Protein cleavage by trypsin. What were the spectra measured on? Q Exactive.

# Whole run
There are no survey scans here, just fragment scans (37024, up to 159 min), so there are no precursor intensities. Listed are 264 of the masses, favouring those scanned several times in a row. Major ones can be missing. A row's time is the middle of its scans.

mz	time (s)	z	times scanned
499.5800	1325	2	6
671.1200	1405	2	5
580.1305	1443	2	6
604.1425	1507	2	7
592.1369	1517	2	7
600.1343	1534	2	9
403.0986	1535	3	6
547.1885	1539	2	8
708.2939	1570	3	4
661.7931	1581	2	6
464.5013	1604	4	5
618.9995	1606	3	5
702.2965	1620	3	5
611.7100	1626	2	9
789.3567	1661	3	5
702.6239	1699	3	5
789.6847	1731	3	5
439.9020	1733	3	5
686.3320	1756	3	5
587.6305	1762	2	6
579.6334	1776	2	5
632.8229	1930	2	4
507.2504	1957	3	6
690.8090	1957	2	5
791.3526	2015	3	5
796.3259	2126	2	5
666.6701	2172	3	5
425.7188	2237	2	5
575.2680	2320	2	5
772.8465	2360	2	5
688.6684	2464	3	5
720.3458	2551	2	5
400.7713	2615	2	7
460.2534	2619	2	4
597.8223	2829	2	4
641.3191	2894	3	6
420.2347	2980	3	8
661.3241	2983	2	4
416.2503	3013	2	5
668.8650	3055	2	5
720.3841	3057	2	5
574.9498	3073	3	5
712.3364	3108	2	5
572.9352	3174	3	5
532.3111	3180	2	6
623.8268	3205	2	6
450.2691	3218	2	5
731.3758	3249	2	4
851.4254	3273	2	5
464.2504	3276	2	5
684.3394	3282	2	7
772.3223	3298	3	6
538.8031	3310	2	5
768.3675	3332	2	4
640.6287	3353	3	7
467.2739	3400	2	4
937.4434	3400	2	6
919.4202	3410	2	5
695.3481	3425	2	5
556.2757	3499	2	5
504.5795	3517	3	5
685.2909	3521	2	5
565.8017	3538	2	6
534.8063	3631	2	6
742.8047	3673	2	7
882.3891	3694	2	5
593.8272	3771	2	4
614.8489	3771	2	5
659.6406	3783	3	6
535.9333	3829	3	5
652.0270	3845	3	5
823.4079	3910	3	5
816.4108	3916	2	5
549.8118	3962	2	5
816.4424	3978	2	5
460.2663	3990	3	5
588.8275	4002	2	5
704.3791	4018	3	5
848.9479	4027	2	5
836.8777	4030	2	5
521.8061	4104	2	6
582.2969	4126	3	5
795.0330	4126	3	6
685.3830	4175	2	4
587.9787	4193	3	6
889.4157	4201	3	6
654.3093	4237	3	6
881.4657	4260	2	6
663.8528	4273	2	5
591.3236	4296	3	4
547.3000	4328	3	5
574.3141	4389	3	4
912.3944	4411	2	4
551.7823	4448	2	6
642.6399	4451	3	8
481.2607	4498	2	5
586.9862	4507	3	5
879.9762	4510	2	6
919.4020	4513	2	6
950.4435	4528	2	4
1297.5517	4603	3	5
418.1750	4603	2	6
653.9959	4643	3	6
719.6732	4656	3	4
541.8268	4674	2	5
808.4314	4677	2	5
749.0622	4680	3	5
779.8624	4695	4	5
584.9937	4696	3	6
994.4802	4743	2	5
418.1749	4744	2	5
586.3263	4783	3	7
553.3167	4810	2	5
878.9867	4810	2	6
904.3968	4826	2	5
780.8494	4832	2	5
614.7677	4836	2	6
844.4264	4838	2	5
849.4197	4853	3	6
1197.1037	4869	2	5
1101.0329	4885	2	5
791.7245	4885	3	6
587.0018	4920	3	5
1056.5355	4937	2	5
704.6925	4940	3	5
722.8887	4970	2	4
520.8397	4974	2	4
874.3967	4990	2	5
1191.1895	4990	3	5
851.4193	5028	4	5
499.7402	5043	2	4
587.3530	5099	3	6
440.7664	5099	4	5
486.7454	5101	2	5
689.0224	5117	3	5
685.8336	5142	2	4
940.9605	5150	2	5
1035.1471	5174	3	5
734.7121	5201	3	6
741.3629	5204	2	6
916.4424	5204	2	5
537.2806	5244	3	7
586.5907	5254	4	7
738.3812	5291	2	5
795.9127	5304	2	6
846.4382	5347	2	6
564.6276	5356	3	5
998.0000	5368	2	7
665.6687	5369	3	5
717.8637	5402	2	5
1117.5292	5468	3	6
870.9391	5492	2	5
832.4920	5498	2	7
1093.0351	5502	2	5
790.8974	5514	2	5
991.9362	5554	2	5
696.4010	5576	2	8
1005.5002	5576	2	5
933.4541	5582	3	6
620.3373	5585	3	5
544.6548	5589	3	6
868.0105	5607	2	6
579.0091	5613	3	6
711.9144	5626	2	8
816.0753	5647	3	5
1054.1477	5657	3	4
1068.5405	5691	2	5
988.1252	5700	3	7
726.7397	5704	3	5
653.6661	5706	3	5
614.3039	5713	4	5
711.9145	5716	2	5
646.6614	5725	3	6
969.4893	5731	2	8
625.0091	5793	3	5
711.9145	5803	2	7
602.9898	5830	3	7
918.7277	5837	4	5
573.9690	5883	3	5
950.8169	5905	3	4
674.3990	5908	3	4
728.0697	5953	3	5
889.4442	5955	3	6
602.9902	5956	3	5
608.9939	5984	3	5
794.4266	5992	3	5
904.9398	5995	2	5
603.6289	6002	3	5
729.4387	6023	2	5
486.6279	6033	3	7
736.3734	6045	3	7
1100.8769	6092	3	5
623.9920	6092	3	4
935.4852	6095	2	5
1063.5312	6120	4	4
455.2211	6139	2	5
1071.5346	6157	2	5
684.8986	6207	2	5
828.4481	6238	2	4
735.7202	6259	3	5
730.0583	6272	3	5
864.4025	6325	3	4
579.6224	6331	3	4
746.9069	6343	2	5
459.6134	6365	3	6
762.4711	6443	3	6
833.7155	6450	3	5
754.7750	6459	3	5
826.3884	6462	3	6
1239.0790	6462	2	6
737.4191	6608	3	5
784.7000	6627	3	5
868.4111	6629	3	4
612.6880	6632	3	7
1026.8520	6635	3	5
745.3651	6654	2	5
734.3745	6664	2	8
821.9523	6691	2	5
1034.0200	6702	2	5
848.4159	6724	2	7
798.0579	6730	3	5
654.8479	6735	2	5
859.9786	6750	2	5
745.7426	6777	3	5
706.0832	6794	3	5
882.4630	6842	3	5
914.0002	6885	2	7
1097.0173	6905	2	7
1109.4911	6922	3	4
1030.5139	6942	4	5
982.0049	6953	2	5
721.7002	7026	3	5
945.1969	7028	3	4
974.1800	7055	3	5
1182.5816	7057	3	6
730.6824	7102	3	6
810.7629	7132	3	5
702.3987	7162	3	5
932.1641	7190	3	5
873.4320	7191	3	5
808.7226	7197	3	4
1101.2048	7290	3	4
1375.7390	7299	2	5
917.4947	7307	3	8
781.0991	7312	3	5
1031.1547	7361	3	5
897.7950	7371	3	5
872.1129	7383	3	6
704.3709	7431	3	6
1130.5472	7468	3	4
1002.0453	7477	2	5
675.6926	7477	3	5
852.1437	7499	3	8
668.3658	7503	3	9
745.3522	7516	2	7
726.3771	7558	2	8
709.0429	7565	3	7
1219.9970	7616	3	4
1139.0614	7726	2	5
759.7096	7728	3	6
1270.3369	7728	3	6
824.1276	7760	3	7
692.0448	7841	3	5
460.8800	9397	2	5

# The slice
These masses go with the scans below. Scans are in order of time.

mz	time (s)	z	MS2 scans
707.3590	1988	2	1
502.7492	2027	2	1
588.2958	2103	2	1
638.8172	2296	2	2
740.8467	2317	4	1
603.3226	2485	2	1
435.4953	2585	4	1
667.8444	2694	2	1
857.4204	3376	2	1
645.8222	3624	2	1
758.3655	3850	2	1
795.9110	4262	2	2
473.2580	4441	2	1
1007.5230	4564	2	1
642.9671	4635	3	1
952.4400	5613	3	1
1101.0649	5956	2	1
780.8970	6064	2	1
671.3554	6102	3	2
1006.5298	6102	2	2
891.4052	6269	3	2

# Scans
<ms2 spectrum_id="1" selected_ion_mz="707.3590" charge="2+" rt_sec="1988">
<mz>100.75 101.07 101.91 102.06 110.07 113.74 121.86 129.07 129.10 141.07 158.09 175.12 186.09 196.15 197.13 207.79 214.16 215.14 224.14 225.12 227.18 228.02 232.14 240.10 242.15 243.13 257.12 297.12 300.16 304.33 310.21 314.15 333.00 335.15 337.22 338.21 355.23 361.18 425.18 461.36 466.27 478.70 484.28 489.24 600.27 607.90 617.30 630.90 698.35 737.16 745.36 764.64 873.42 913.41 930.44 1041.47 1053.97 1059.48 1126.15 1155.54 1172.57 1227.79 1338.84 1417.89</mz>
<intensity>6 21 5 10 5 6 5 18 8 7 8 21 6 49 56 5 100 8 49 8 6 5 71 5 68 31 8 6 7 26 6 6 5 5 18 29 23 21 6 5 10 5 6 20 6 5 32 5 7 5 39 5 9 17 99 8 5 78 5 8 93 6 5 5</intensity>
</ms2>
Peptide candidates:
1) QLLEGQQQQEGR 0.99
What each peak is:
a1: 101.07
imm(E): 102.06
y1-17: 158.09
y1: 175.12
GQ internal: 186.09
a2: 214.16
LE-28 internal: 215.14
b2-18: 224.14
b2-17: 225.12
LL internal: 227.18
y2: 232.14
b2: 242.15
LE internal: 243.13
QQ internal: 257.12
LEG internal: 300.16
GQQ internal: 314.15
b3-18: 337.22
b3-17: 338.21
b3: 355.23
y3: 361.18
b4-18: 466.27
b4: 484.28
y4: 489.24
y5-17: 600.27
y5: 617.30
p-18^2+: 698.35
y6: 745.36
y7: 873.42
y8-17: 913.41
y8: 930.44
y9-18: 1041.47
y9: 1059.48
y10-17: 1155.54
y10: 1172.57

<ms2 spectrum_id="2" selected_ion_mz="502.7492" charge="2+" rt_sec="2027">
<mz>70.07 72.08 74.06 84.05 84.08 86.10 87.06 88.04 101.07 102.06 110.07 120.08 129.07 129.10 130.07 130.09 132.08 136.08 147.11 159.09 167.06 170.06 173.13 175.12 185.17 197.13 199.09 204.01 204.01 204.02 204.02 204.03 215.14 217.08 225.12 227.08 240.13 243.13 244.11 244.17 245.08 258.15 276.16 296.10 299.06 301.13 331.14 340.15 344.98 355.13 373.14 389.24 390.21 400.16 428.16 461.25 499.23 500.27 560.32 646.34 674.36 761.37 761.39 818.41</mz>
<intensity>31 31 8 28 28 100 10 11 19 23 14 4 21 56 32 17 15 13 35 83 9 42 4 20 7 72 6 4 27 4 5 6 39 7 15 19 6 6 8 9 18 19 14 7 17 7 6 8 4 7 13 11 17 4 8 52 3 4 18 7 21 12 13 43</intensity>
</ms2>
Peptide candidates:
1) WGSNVATNR 0.99
What each peak is:
imm(V): 72.08
imm(T): 74.06
imm(N): 87.06
imm(W): 159.09
y1: 175.12
b2: 244.11
b3: 331.14
y3: 390.21
b4-17: 428.16
y4: 461.25
y5: 560.32
y6: 674.36
y7: 761.39
y8: 818.41

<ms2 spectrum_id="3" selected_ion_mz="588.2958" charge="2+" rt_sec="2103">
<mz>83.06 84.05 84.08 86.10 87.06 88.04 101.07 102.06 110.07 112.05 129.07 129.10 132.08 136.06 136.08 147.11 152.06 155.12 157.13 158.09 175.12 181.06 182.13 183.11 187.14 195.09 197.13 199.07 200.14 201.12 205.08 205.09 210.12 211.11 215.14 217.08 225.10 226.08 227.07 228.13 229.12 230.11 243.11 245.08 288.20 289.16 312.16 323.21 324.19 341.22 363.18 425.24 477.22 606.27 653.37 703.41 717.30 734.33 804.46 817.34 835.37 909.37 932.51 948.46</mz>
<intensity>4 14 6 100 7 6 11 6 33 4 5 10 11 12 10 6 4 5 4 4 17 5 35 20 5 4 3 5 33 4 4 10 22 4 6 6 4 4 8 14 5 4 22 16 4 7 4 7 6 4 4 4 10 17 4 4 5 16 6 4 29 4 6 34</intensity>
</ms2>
Peptide candidates:
1) QVLTQENGMR 0.99
What each peak is:
imm(E-18): 84.05
imm(L/I): 86.10
imm(N): 87.06
a1: 101.07
imm(E): 102.06
y1-17: 158.09
y1: 175.12
LT-28 internal: 187.14
LT-18 internal: 197.13
a2: 200.14
b2-18: 210.12
b2-17: 211.11
LT internal: 215.14
b2: 228.13
TQ internal: 230.11
b3-18: 323.21
b3-17: 324.19
b3: 341.22
y3: 363.18
b4-17: 425.24
y4: 477.22
y5: 606.27
y6-17: 717.30
y6: 734.33
y7: 835.37
y8: 948.46

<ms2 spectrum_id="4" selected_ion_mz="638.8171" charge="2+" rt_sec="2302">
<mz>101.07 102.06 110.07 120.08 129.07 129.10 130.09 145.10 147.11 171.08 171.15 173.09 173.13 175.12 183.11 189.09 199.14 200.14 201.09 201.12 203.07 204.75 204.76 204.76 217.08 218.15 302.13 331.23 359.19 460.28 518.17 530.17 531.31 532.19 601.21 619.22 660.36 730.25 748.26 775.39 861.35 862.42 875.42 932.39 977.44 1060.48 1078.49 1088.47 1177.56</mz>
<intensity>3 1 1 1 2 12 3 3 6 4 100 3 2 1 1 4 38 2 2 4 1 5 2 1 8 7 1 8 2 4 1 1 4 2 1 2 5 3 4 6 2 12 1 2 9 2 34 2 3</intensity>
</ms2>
Peptide candidates:
1) VVTDSDEAELAK 0.99
What each peak is:
imm(E): 102.06
y1-18: 129.10
y1-17: 130.09
y1: 147.11
a2: 171.15
EA-28 internal: 173.09
TD-28 internal: 189.09
b2: 199.14
y2-18: 200.14
EA internal: 201.09
y2-17: 201.12
DS internal: 203.07
TD internal: 217.08
y2: 218.15
y3: 331.23
y4: 460.28
y5: 531.31
y6: 660.36
y7: 775.39
y8: 862.42
y9: 977.44
y10-18: 1060.48
y10: 1078.49
y11: 1177.56

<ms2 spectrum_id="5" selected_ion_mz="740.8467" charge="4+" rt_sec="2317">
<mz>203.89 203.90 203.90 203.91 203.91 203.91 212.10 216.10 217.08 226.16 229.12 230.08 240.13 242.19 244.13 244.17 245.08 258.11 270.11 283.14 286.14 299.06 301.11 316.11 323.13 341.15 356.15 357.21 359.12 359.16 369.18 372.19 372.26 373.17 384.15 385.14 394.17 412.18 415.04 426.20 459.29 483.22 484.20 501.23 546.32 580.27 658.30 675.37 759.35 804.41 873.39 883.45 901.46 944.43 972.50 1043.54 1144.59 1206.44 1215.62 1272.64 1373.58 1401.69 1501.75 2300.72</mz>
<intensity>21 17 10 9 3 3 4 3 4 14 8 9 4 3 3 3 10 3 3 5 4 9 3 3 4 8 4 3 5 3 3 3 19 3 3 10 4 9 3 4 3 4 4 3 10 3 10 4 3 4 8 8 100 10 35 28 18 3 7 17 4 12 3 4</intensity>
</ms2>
Peptide candidates:
1) IKDDGETNANDEASVEGATAAPEESSPKK 0.99
What each peak is:
TN internal: 216.10
ES internal: 217.08
PK internal: 226.16
VE internal: 229.12
ND internal: 230.08
AAP internal: 240.13
b2: 242.19
KD internal: 244.13
DE internal: 245.08
EGA internal: 258.11
VEG internal: 286.14
AND internal: 301.11
DEA internal: 316.11
PEE internal: 356.15
b3: 357.21
NDE internal: 359.12
KDD internal: 359.16
AAPE internal: 369.18
y3: 372.26
SVEG internal: 373.17
y4: 459.29
y5: 546.32
b6: 658.30
y6: 675.37
b7: 759.35
y7: 804.41
b8: 873.39
y8-18: 883.45
y8: 901.46
b9: 944.43
y9: 972.50
y10: 1043.54
y11: 1144.59
y12: 1215.62
y13: 1272.64
b13: 1373.58
y14: 1401.69

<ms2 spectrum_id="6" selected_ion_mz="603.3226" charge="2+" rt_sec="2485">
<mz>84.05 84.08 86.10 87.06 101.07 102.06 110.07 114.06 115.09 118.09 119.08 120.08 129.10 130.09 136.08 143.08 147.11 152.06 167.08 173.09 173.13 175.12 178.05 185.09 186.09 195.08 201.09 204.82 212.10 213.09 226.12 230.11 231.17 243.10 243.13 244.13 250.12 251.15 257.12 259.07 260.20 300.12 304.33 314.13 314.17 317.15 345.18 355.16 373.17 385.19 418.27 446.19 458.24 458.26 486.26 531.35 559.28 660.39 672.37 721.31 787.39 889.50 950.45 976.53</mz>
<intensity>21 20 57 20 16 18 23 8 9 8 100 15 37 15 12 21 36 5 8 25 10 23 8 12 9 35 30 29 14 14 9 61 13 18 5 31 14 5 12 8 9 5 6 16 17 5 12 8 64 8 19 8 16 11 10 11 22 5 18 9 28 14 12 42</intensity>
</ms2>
Peptide candidates:
1) TQSTQEISALK 0.99
What each peak is:
imm(E-18): 84.05
imm(K-17): 84.08
imm(L/I): 86.10
imm(Q): 101.07
imm(E): 102.06
y1-18: 129.10
y1-17: 130.09
y1: 147.11
b2-18: 212.10
b2-17: 213.09
b2: 230.11
y2: 260.20
b3-17: 300.12
b3: 317.15
y4: 418.27
STQE internal: 446.19
y5: 531.35
y6: 660.39
y8: 889.50
y9: 976.53

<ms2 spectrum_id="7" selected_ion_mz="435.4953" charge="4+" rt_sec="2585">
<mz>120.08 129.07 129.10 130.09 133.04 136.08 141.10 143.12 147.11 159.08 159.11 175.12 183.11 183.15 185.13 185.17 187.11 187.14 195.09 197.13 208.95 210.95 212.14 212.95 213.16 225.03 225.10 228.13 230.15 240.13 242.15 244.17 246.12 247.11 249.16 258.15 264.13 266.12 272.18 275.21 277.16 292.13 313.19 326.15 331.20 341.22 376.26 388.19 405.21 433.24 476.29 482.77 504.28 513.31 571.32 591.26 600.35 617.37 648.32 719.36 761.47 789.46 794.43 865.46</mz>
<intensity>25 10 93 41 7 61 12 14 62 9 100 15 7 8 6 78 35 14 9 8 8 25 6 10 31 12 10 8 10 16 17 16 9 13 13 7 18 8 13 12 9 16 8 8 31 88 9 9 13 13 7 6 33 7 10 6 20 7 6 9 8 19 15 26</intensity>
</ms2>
Peptide candidates:
1) VIQYLASVAGHSHTKK 0.99
What each peak is:
AG internal: 129.07
y1-18: 129.10
y1-17: 130.09
imm(Y): 136.08
y1: 147.11
AS internal: 159.08
SV-28 internal: 159.11
LA internal: 185.13
a2: 185.17
SV internal: 187.11
GH internal: 195.09
TK-18 internal: 212.14
b2: 213.16
HS internal: 225.10
VAG internal: 228.13
TK internal: 230.15
ASV-18 internal: 240.13
IQ internal: 242.15
YL-28 internal: 249.16
ASV internal: 258.15
QY-28 internal: 264.13
AGH internal: 266.12
y2: 275.21
YL internal: 277.16
QY internal: 292.13
SHT internal: 326.15
b3: 341.22
y3: 376.26
IQY internal: 405.21
y8^2+: 433.24
a4: 476.29
y9^2+: 482.77
b4: 504.28
y4: 513.31
y5: 600.35
b5: 617.37
y7: 794.43
y8: 865.46

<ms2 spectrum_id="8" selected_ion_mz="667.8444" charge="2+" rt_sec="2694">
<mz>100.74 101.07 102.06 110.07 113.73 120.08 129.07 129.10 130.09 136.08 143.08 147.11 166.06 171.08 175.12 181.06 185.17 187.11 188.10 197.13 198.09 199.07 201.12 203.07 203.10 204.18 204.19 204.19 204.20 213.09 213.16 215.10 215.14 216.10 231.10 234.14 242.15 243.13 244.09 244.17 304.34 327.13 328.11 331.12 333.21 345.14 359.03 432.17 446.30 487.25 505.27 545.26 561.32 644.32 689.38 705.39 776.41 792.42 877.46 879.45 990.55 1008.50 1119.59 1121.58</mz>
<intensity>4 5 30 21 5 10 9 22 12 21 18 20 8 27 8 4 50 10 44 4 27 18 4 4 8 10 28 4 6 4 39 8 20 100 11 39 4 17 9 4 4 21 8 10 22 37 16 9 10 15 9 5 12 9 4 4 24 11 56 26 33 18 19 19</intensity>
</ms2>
Peptide candidates:
1) NTELTSQDIVSK 0.99
What each peak is:
imm(Q): 101.07
imm(E): 102.06
y1-18: 129.10
y1-17: 130.09
y1: 147.11
IV-28 internal: 185.17
VS internal: 187.11
a2: 188.10
LT-18 internal: 197.13
b2-18: 198.09
b2-17: 199.07
TE-28 internal: 203.10
TE-18 internal: 213.09
IV internal: 213.16
LT internal: 215.14
b2: 216.10
TE internal: 231.10
y2: 234.14
EL internal: 243.13
QD internal: 244.09
b3-18: 327.13
b3-17: 328.11
SQD internal: 331.12
y3: 333.21
b3: 345.14
TSQD internal: 432.17
y4: 446.30
y5: 561.32
y6: 689.38
y7: 776.41
y8: 877.46
y9: 990.55
y10: 1119.59

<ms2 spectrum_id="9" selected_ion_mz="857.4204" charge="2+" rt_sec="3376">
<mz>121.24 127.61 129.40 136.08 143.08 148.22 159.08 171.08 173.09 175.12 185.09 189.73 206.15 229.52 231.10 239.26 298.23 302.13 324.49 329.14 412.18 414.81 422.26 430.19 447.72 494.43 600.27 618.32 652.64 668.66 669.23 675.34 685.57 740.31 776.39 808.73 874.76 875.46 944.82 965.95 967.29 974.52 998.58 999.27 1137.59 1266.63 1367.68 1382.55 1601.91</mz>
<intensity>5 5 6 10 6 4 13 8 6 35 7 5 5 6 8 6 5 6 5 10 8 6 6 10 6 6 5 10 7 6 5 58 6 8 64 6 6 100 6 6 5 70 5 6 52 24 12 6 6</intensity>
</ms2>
Peptide candidates:
1) ASSTTEYVVTGTLNDR 0.99
What each peak is:
imm(Y): 136.08
b2: 159.08
y1: 175.12
TE internal: 231.10
b4-18: 329.14
b5-18: 430.19
y5: 618.32
y6: 675.34
b7: 740.31
y7: 776.39
y8: 875.46
y9: 974.52
y10: 1137.59
y11: 1266.63
y12: 1367.68

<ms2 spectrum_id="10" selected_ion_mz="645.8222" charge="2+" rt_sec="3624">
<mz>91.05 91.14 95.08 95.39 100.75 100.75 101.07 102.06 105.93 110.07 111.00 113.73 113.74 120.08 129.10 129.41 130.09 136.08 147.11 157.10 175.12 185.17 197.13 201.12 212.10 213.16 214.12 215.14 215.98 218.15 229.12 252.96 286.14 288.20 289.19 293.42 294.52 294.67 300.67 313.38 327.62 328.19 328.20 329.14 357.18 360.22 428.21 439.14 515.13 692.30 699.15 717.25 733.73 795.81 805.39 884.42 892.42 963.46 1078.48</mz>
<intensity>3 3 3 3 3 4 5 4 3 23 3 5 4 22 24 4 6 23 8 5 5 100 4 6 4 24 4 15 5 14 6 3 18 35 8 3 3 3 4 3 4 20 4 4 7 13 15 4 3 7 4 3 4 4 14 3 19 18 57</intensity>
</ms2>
Peptide candidates:
1) VIDASLC[Carbamidomethyl]EDLR 0.99
What each peak is:
imm(E): 102.06
y1: 175.12
a2: 185.17
SL internal: 201.12
b2: 213.16
ID internal: 229.12
y2: 288.20
b3: 328.19
y5: 692.30
y6: 805.39
y7: 892.42
y8: 963.46
y9: 1078.48

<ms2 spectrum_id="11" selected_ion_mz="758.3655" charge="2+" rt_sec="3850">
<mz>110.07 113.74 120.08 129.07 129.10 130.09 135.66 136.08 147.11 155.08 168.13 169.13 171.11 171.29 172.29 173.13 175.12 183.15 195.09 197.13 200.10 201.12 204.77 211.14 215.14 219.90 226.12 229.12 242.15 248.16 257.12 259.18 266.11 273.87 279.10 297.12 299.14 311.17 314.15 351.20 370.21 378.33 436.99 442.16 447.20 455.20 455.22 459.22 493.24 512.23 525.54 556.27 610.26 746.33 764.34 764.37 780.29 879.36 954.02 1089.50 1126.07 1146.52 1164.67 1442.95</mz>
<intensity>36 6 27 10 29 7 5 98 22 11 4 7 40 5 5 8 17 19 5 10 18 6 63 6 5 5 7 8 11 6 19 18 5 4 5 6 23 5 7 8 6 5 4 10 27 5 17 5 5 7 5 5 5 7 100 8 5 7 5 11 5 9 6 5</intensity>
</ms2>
Peptide candidates:
1) LGAQGPIDPGYHGSF 0.99
What each peak is:
imm(H): 110.07
imm(F): 120.08
GA internal: 129.07
imm(Y): 136.08
GP internal: 155.08
b2: 171.11
PI-28 internal: 183.15
HG internal: 195.09
AQ internal: 200.10
ID-28 internal: 201.12
PI internal: 211.14
ID internal: 229.12
b3: 242.15
GAQ internal: 257.12
GAQG internal: 314.15
b4: 370.21
y4: 447.20
PGYH internal: 455.20
PGYHG internal: 512.23
y5: 610.26
y7-18: 746.33
y7: 764.34
y8: 879.36
y10: 1089.50
y11: 1146.52

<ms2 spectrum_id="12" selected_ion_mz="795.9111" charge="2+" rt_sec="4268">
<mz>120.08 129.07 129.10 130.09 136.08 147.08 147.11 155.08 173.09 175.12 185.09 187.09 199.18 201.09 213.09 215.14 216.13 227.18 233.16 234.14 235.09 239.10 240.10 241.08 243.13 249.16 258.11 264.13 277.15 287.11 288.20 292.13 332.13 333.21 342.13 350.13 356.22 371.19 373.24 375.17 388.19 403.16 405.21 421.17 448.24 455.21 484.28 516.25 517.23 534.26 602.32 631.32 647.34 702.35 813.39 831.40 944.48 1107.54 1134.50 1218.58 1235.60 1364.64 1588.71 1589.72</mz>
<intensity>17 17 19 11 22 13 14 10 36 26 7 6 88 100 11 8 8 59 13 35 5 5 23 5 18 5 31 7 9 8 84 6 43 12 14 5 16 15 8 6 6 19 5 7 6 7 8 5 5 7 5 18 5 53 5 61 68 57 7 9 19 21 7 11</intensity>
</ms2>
Peptide candidates:
1) LLEQYLEANNDIR 0.99
What each peak is:
imm(Y): 136.08
EA-28 internal: 173.09
y1: 175.12
a2: 199.18
EA internal: 201.09
LE-28 internal: 215.14
b2: 227.18
EQ-18 internal: 240.10
LE internal: 243.13
YL-28 internal: 249.16
EQ internal: 258.11
QY-28 internal: 264.13
YL internal: 277.15
y2: 288.20
QY internal: 292.13
b3: 356.22
LEQ internal: 371.19
EQY-18 internal: 403.16
QYL internal: 405.21
EQY internal: 421.17
b4: 484.28
LEQY internal: 534.26
y5: 631.32
b5: 647.34
y6: 702.35
y7-18: 813.39
y7: 831.40
y8: 944.48
y9: 1107.54
y10-17: 1218.58
y10: 1235.60
y11: 1364.64

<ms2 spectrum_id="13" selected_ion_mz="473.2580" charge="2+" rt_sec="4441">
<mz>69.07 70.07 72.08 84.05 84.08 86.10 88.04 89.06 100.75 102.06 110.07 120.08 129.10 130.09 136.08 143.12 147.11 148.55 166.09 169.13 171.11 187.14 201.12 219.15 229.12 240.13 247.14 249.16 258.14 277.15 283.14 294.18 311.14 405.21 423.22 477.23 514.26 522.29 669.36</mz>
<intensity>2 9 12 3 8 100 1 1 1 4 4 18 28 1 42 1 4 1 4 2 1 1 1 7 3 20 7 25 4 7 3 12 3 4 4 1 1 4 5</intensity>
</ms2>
Peptide candidates:
1) IYFVEKF 0.80
2) something else 0.20
What each peak is:
imm(V): 72.08
imm(E-18): 84.05
imm(K-17): 84.08
imm(L/I): 86.10
imm(E): 102.06
imm(F): 120.08
imm(Y): 136.08
y1: 166.09
VE-28 internal: 201.12
FV-28 internal: 219.15
VE internal: 229.12
EK-18 internal: 240.13
FV internal: 247.14
a2: 249.16
EK internal: 258.14
b2: 277.15
YF-28 internal: 283.14
y2: 294.18
YF internal: 311.14
y3-18: 405.21
y3: 423.22
y4: 522.29
y5: 669.36

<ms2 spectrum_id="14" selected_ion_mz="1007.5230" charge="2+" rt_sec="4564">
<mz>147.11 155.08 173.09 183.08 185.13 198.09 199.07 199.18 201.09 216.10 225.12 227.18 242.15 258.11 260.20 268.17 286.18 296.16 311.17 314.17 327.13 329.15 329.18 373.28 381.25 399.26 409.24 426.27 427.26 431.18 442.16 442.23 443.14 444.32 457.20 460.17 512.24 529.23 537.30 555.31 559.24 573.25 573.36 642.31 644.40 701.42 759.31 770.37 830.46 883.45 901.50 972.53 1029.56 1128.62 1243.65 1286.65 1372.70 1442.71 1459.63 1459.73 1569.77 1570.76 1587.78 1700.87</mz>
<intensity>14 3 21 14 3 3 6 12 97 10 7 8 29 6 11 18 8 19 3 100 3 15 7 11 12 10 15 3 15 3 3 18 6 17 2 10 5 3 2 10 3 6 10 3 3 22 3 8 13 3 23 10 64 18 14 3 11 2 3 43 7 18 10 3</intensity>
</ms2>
Peptide candidates:
1) EAIIQSEDVGAAEGAEALIK 0.99
What each peak is:
y1: 147.11
a2: 173.09
b2-18: 183.08
AI internal: 185.13
QS-18 internal: 198.09
II-28 internal: 199.18
b2: 201.09
QS internal: 216.10
II internal: 227.18
IQ internal: 242.15
AEG internal: 258.11
y2: 260.20
a3: 286.18
b3-18: 296.16
IQS-18 internal: 311.17
b3: 314.17
GAAE internal: 329.15
IQS internal: 329.18
y3: 373.28
a4: 399.26
b4-18: 409.24
AIIQ internal: 426.27
b4: 427.26
SEDV internal: 431.18
y4: 444.32
QSED internal: 460.17
b5-18: 537.30
b5: 555.31
y5: 573.36
y6: 644.40
y7: 701.42
y8: 830.46
y9: 901.50
y10: 972.53
y11: 1029.56
y12: 1128.62
y13: 1243.65
y14: 1372.70
y15: 1459.73
y16-18: 1569.77
y16-17: 1570.76
y16: 1587.78
y17: 1700.87

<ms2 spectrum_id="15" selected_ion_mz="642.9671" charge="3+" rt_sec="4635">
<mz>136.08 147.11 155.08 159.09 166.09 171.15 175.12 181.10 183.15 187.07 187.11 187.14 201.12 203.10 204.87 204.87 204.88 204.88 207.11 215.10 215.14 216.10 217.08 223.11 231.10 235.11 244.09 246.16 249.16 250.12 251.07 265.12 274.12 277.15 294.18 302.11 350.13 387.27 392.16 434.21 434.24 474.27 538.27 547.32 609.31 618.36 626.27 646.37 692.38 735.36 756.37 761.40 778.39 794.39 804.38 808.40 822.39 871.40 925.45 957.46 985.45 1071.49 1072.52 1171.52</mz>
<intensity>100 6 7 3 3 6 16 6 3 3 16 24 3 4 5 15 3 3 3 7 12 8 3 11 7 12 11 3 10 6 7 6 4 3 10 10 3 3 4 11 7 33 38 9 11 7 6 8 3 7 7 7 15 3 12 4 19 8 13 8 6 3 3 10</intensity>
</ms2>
Peptide candidates:
1) NYRPGFSYADFAPM[Oxidation]FK 0.99
What each peak is:
imm(Y): 136.08
y1: 147.11
PG internal: 155.08
AD internal: 187.07
FS-28 internal: 207.11
FS internal: 235.11
a2: 250.12
y2-17: 277.15
y2: 294.18
YAD internal: 350.13
PM[Oxidation]F internal: 392.16
b3: 434.21
y4-64: 474.27
y4: 538.27
y5: 609.31
y6-64: 692.38
b6: 735.36
y6: 756.37
a7: 794.39
b7-18: 804.38
b7: 822.39
y7: 871.40
a8: 957.46
b8: 985.45
b10: 1171.52

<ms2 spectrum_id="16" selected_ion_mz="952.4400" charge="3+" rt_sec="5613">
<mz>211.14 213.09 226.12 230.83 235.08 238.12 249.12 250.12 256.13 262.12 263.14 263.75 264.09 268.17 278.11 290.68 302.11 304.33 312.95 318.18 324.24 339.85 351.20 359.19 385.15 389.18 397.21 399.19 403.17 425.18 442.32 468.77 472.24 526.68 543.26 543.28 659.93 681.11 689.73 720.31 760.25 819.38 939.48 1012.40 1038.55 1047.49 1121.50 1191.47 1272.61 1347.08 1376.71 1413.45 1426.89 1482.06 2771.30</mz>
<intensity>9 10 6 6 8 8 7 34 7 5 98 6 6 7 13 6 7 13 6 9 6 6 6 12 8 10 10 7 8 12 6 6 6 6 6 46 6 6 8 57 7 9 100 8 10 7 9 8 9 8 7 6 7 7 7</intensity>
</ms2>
Peptide candidates:
1) NYFAEIEQSAFN[Deamidated]PASM[Oxidation]VPGIEPSPDK 0.65
2) NYFAEIEQ[Deamidated]SAFNPASM[Oxidation]VPGIEPSPDK 0.20
What each peak is, taking the likeliest candidate:
N[Deamidated]P internal: 213.09
SM[Oxidation] internal: 235.08
PAS-18 internal: 238.12
a2: 250.12
PAS internal: 256.13
y5-18^2+: 263.14
PGI internal: 268.17
b2: 278.11
y3: 359.19
PGIE internal: 397.21
PASM[Oxidation] internal: 403.17
b3: 425.18
y5: 543.28
y9: 939.48
y10: 1038.55
y12: 1272.61
y14-64: 1376.71

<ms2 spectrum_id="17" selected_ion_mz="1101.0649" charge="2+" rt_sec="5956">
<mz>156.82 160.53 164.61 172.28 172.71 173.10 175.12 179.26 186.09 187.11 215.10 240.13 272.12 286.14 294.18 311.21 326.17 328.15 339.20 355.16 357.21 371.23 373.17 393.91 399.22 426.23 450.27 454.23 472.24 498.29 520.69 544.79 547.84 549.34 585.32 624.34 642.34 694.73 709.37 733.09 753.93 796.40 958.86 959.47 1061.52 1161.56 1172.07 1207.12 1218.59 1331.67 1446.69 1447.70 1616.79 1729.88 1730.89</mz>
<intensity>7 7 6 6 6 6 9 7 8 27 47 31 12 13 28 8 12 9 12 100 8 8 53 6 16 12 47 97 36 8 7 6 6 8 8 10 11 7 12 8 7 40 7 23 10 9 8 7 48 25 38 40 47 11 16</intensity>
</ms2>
Peptide candidates:
1) DVGTVIGIDLGTTYSC[Carbamidomethyl]VGVFK 0.99
What each peak is:
a2: 187.11
b2: 215.10
b3: 272.12
GID internal: 286.14
y2: 294.18
b4-18: 355.16
VGTV internal: 357.21
GTVI internal: 371.23
b4: 373.17
IGID internal: 399.22
y4: 450.27
b5-18: 454.23
b5: 472.24
y5: 549.34
b6: 585.32
b7-18: 624.34
b7: 642.34
y6: 709.37
y7: 796.40
y8: 959.47
y10: 1161.56
y11: 1218.59
y12: 1331.67
y13: 1446.69
y13 M+1: 1447.70
y15: 1616.79
y16: 1729.88
y16 M+1: 1730.89

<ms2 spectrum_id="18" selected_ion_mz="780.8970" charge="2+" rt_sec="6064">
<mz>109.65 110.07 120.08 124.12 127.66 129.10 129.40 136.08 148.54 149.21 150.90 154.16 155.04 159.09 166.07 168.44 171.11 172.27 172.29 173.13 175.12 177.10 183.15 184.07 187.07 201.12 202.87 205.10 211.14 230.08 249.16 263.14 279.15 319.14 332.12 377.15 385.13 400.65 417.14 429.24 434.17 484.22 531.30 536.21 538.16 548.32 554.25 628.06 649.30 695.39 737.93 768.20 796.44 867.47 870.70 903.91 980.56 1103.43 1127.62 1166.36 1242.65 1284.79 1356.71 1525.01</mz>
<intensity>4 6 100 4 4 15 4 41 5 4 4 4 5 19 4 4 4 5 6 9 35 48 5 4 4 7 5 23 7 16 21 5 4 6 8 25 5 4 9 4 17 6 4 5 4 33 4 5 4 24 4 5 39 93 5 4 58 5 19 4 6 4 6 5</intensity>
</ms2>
Peptide candidates:
1) GFNDFIATFPLYR 0.99
What each peak is:
imm(F): 120.08
imm(Y): 136.08
y1: 175.12
a2: 177.10
PL-28 internal: 183.15
b2: 205.10
PL internal: 211.14
ND internal: 230.08
b3: 319.14
FND internal: 377.15
b4-17: 417.14
b4: 434.17
y4-17: 531.30
y4: 548.32
y5: 695.39
y6: 796.44
y7: 867.47
y8: 980.56
y9: 1127.62
y10: 1242.65
y11: 1356.71

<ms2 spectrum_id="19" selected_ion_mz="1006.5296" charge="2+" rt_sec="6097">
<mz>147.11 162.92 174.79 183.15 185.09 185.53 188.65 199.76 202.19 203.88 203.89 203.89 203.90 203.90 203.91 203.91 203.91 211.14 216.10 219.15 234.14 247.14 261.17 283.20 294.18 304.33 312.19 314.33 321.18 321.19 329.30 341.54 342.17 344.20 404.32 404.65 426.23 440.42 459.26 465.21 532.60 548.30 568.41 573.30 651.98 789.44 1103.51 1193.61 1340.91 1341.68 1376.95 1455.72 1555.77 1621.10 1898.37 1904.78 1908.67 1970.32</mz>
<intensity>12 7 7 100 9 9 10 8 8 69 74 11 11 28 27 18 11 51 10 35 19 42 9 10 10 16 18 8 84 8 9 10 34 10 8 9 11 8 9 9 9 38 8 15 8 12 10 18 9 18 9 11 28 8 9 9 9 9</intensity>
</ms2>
Peptide candidates:
1) VFPITNFFEQQINISSK 0.99
What each peak is:
y1: 147.11
a2: 219.15
y2: 234.14
b2: 247.14
PIT-18 internal: 294.18
PIT internal: 312.19
y3: 321.18
b3: 344.20
PITN internal: 426.23
y8^2+: 459.26
y5: 548.30
PITNF internal: 573.30
y7: 789.44
y10: 1193.61
y13: 1555.77

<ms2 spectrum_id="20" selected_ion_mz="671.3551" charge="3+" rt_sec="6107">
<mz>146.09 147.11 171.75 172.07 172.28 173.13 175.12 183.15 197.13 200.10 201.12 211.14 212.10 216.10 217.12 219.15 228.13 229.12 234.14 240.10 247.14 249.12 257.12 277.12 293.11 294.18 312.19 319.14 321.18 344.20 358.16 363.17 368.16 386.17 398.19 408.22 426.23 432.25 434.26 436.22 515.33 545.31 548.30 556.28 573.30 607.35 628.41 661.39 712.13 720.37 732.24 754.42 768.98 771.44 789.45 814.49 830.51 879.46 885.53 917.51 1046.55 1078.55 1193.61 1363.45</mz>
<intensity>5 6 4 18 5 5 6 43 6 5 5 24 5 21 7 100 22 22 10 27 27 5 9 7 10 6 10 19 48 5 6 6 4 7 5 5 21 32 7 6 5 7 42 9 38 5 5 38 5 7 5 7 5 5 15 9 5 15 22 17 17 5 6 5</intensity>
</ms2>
The same neutral mass as scan 19, in a different charge state and at about the same time. Shared peaks include that scan's b2, b3, y1, y2, y3, y5, y7 and y10.
Peptide candidates:
1) VFPITNFFEQQINISSK 0.99
What each peak is:
y1: 147.11
y2-17: 217.12
a2: 219.15
y2: 234.14
b2: 247.14
PIT-18 internal: 294.18
PIT internal: 312.19
y3: 321.18
b3: 344.20
TNF internal: 363.17
EQQ-18 internal: 368.16
EQQ internal: 386.17
PITN internal: 426.23
y4: 434.26
y5: 548.30
PITNF internal: 573.30
y6: 661.39
PITNFF internal: 720.37
y7-18: 771.44
y7: 789.45
y8: 917.51
y9: 1046.55
y10: 1193.61

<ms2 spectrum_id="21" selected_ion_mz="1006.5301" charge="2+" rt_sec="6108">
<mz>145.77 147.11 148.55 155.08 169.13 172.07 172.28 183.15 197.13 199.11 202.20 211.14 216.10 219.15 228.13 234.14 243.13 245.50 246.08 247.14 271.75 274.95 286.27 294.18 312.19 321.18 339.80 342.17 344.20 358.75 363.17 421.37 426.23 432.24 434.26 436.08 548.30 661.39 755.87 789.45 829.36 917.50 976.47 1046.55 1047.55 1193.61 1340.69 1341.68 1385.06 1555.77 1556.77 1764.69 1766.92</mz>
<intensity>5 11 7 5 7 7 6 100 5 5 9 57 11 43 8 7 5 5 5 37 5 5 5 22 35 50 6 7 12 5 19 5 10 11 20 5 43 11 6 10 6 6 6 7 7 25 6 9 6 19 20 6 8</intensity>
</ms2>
The same precursor as scan 19 and at about the same time. Recurring here: that scan's b3, y1, y2, y3, y5, y7, y10 and y13.
Peptide candidates:
1) VFPITNFFEQQINISSK 0.99
What each peak is:
y1: 147.11
a2: 219.15
y2: 234.14
b2: 247.14
PIT-18 internal: 294.18
PIT internal: 312.19
y3: 321.18
b3: 344.20
TNF internal: 363.17
PITN internal: 426.23
y4: 434.26
y5: 548.30
y6: 661.39
y7: 789.45
y8: 917.50
y9: 1046.55
y9 M+1: 1047.55
y10: 1193.61
y11: 1340.69
y11 M+1: 1341.68
y13: 1555.77
y13 M+1: 1556.77

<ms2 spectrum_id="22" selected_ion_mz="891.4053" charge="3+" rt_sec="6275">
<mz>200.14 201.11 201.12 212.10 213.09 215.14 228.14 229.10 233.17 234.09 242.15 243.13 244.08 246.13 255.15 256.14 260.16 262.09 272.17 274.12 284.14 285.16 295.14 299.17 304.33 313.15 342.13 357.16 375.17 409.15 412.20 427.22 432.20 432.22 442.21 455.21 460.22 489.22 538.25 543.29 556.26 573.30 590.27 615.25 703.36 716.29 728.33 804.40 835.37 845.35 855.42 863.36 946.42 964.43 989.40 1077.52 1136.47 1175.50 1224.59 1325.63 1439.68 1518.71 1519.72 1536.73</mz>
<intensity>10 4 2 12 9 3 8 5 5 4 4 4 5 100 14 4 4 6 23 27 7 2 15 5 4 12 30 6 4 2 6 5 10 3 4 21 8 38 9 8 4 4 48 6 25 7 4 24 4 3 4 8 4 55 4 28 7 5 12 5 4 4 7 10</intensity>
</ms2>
Peptide candidates: unassigned

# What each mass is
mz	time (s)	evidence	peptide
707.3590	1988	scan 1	QLLEGQQQQEGR
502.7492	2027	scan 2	WGSNVATNR
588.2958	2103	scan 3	QVLTQENGMR
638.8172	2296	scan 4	VVTDSDEAELAK
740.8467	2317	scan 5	IKDDGETNANDEASVEGATAAPEESSPKK
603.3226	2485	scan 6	TQSTQEISALK
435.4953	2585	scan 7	VIQYLASVAGHSHTKK
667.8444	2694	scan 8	NTELTSQDIVSK
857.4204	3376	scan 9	ASSTTEYVVTGTLNDR
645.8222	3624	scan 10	VIDASLC[Carbamidomethyl]EDLR
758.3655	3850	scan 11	LGAQGPIDPGYHGSF
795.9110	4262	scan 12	LLEQYLEANNDIR
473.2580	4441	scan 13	IYFVEKF (uncertain)
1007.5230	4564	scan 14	EAIIQSEDVGAAEGAEALIK
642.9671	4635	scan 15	NYRPGFSYADFAPM[Oxidation]FK
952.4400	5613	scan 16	NYFAEIEQSAFN[Deamidated]PASM[Oxidation]VPGIEPSPDK (uncertain)
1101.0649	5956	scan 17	DVGTVIGIDLGTTYSC[Carbamidomethyl]VGVFK
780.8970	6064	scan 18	GFNDFIATFPLYR
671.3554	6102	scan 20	VFPITNFFEQQINISSK
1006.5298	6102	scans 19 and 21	VFPITNFFEQQINISSK
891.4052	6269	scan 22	unknown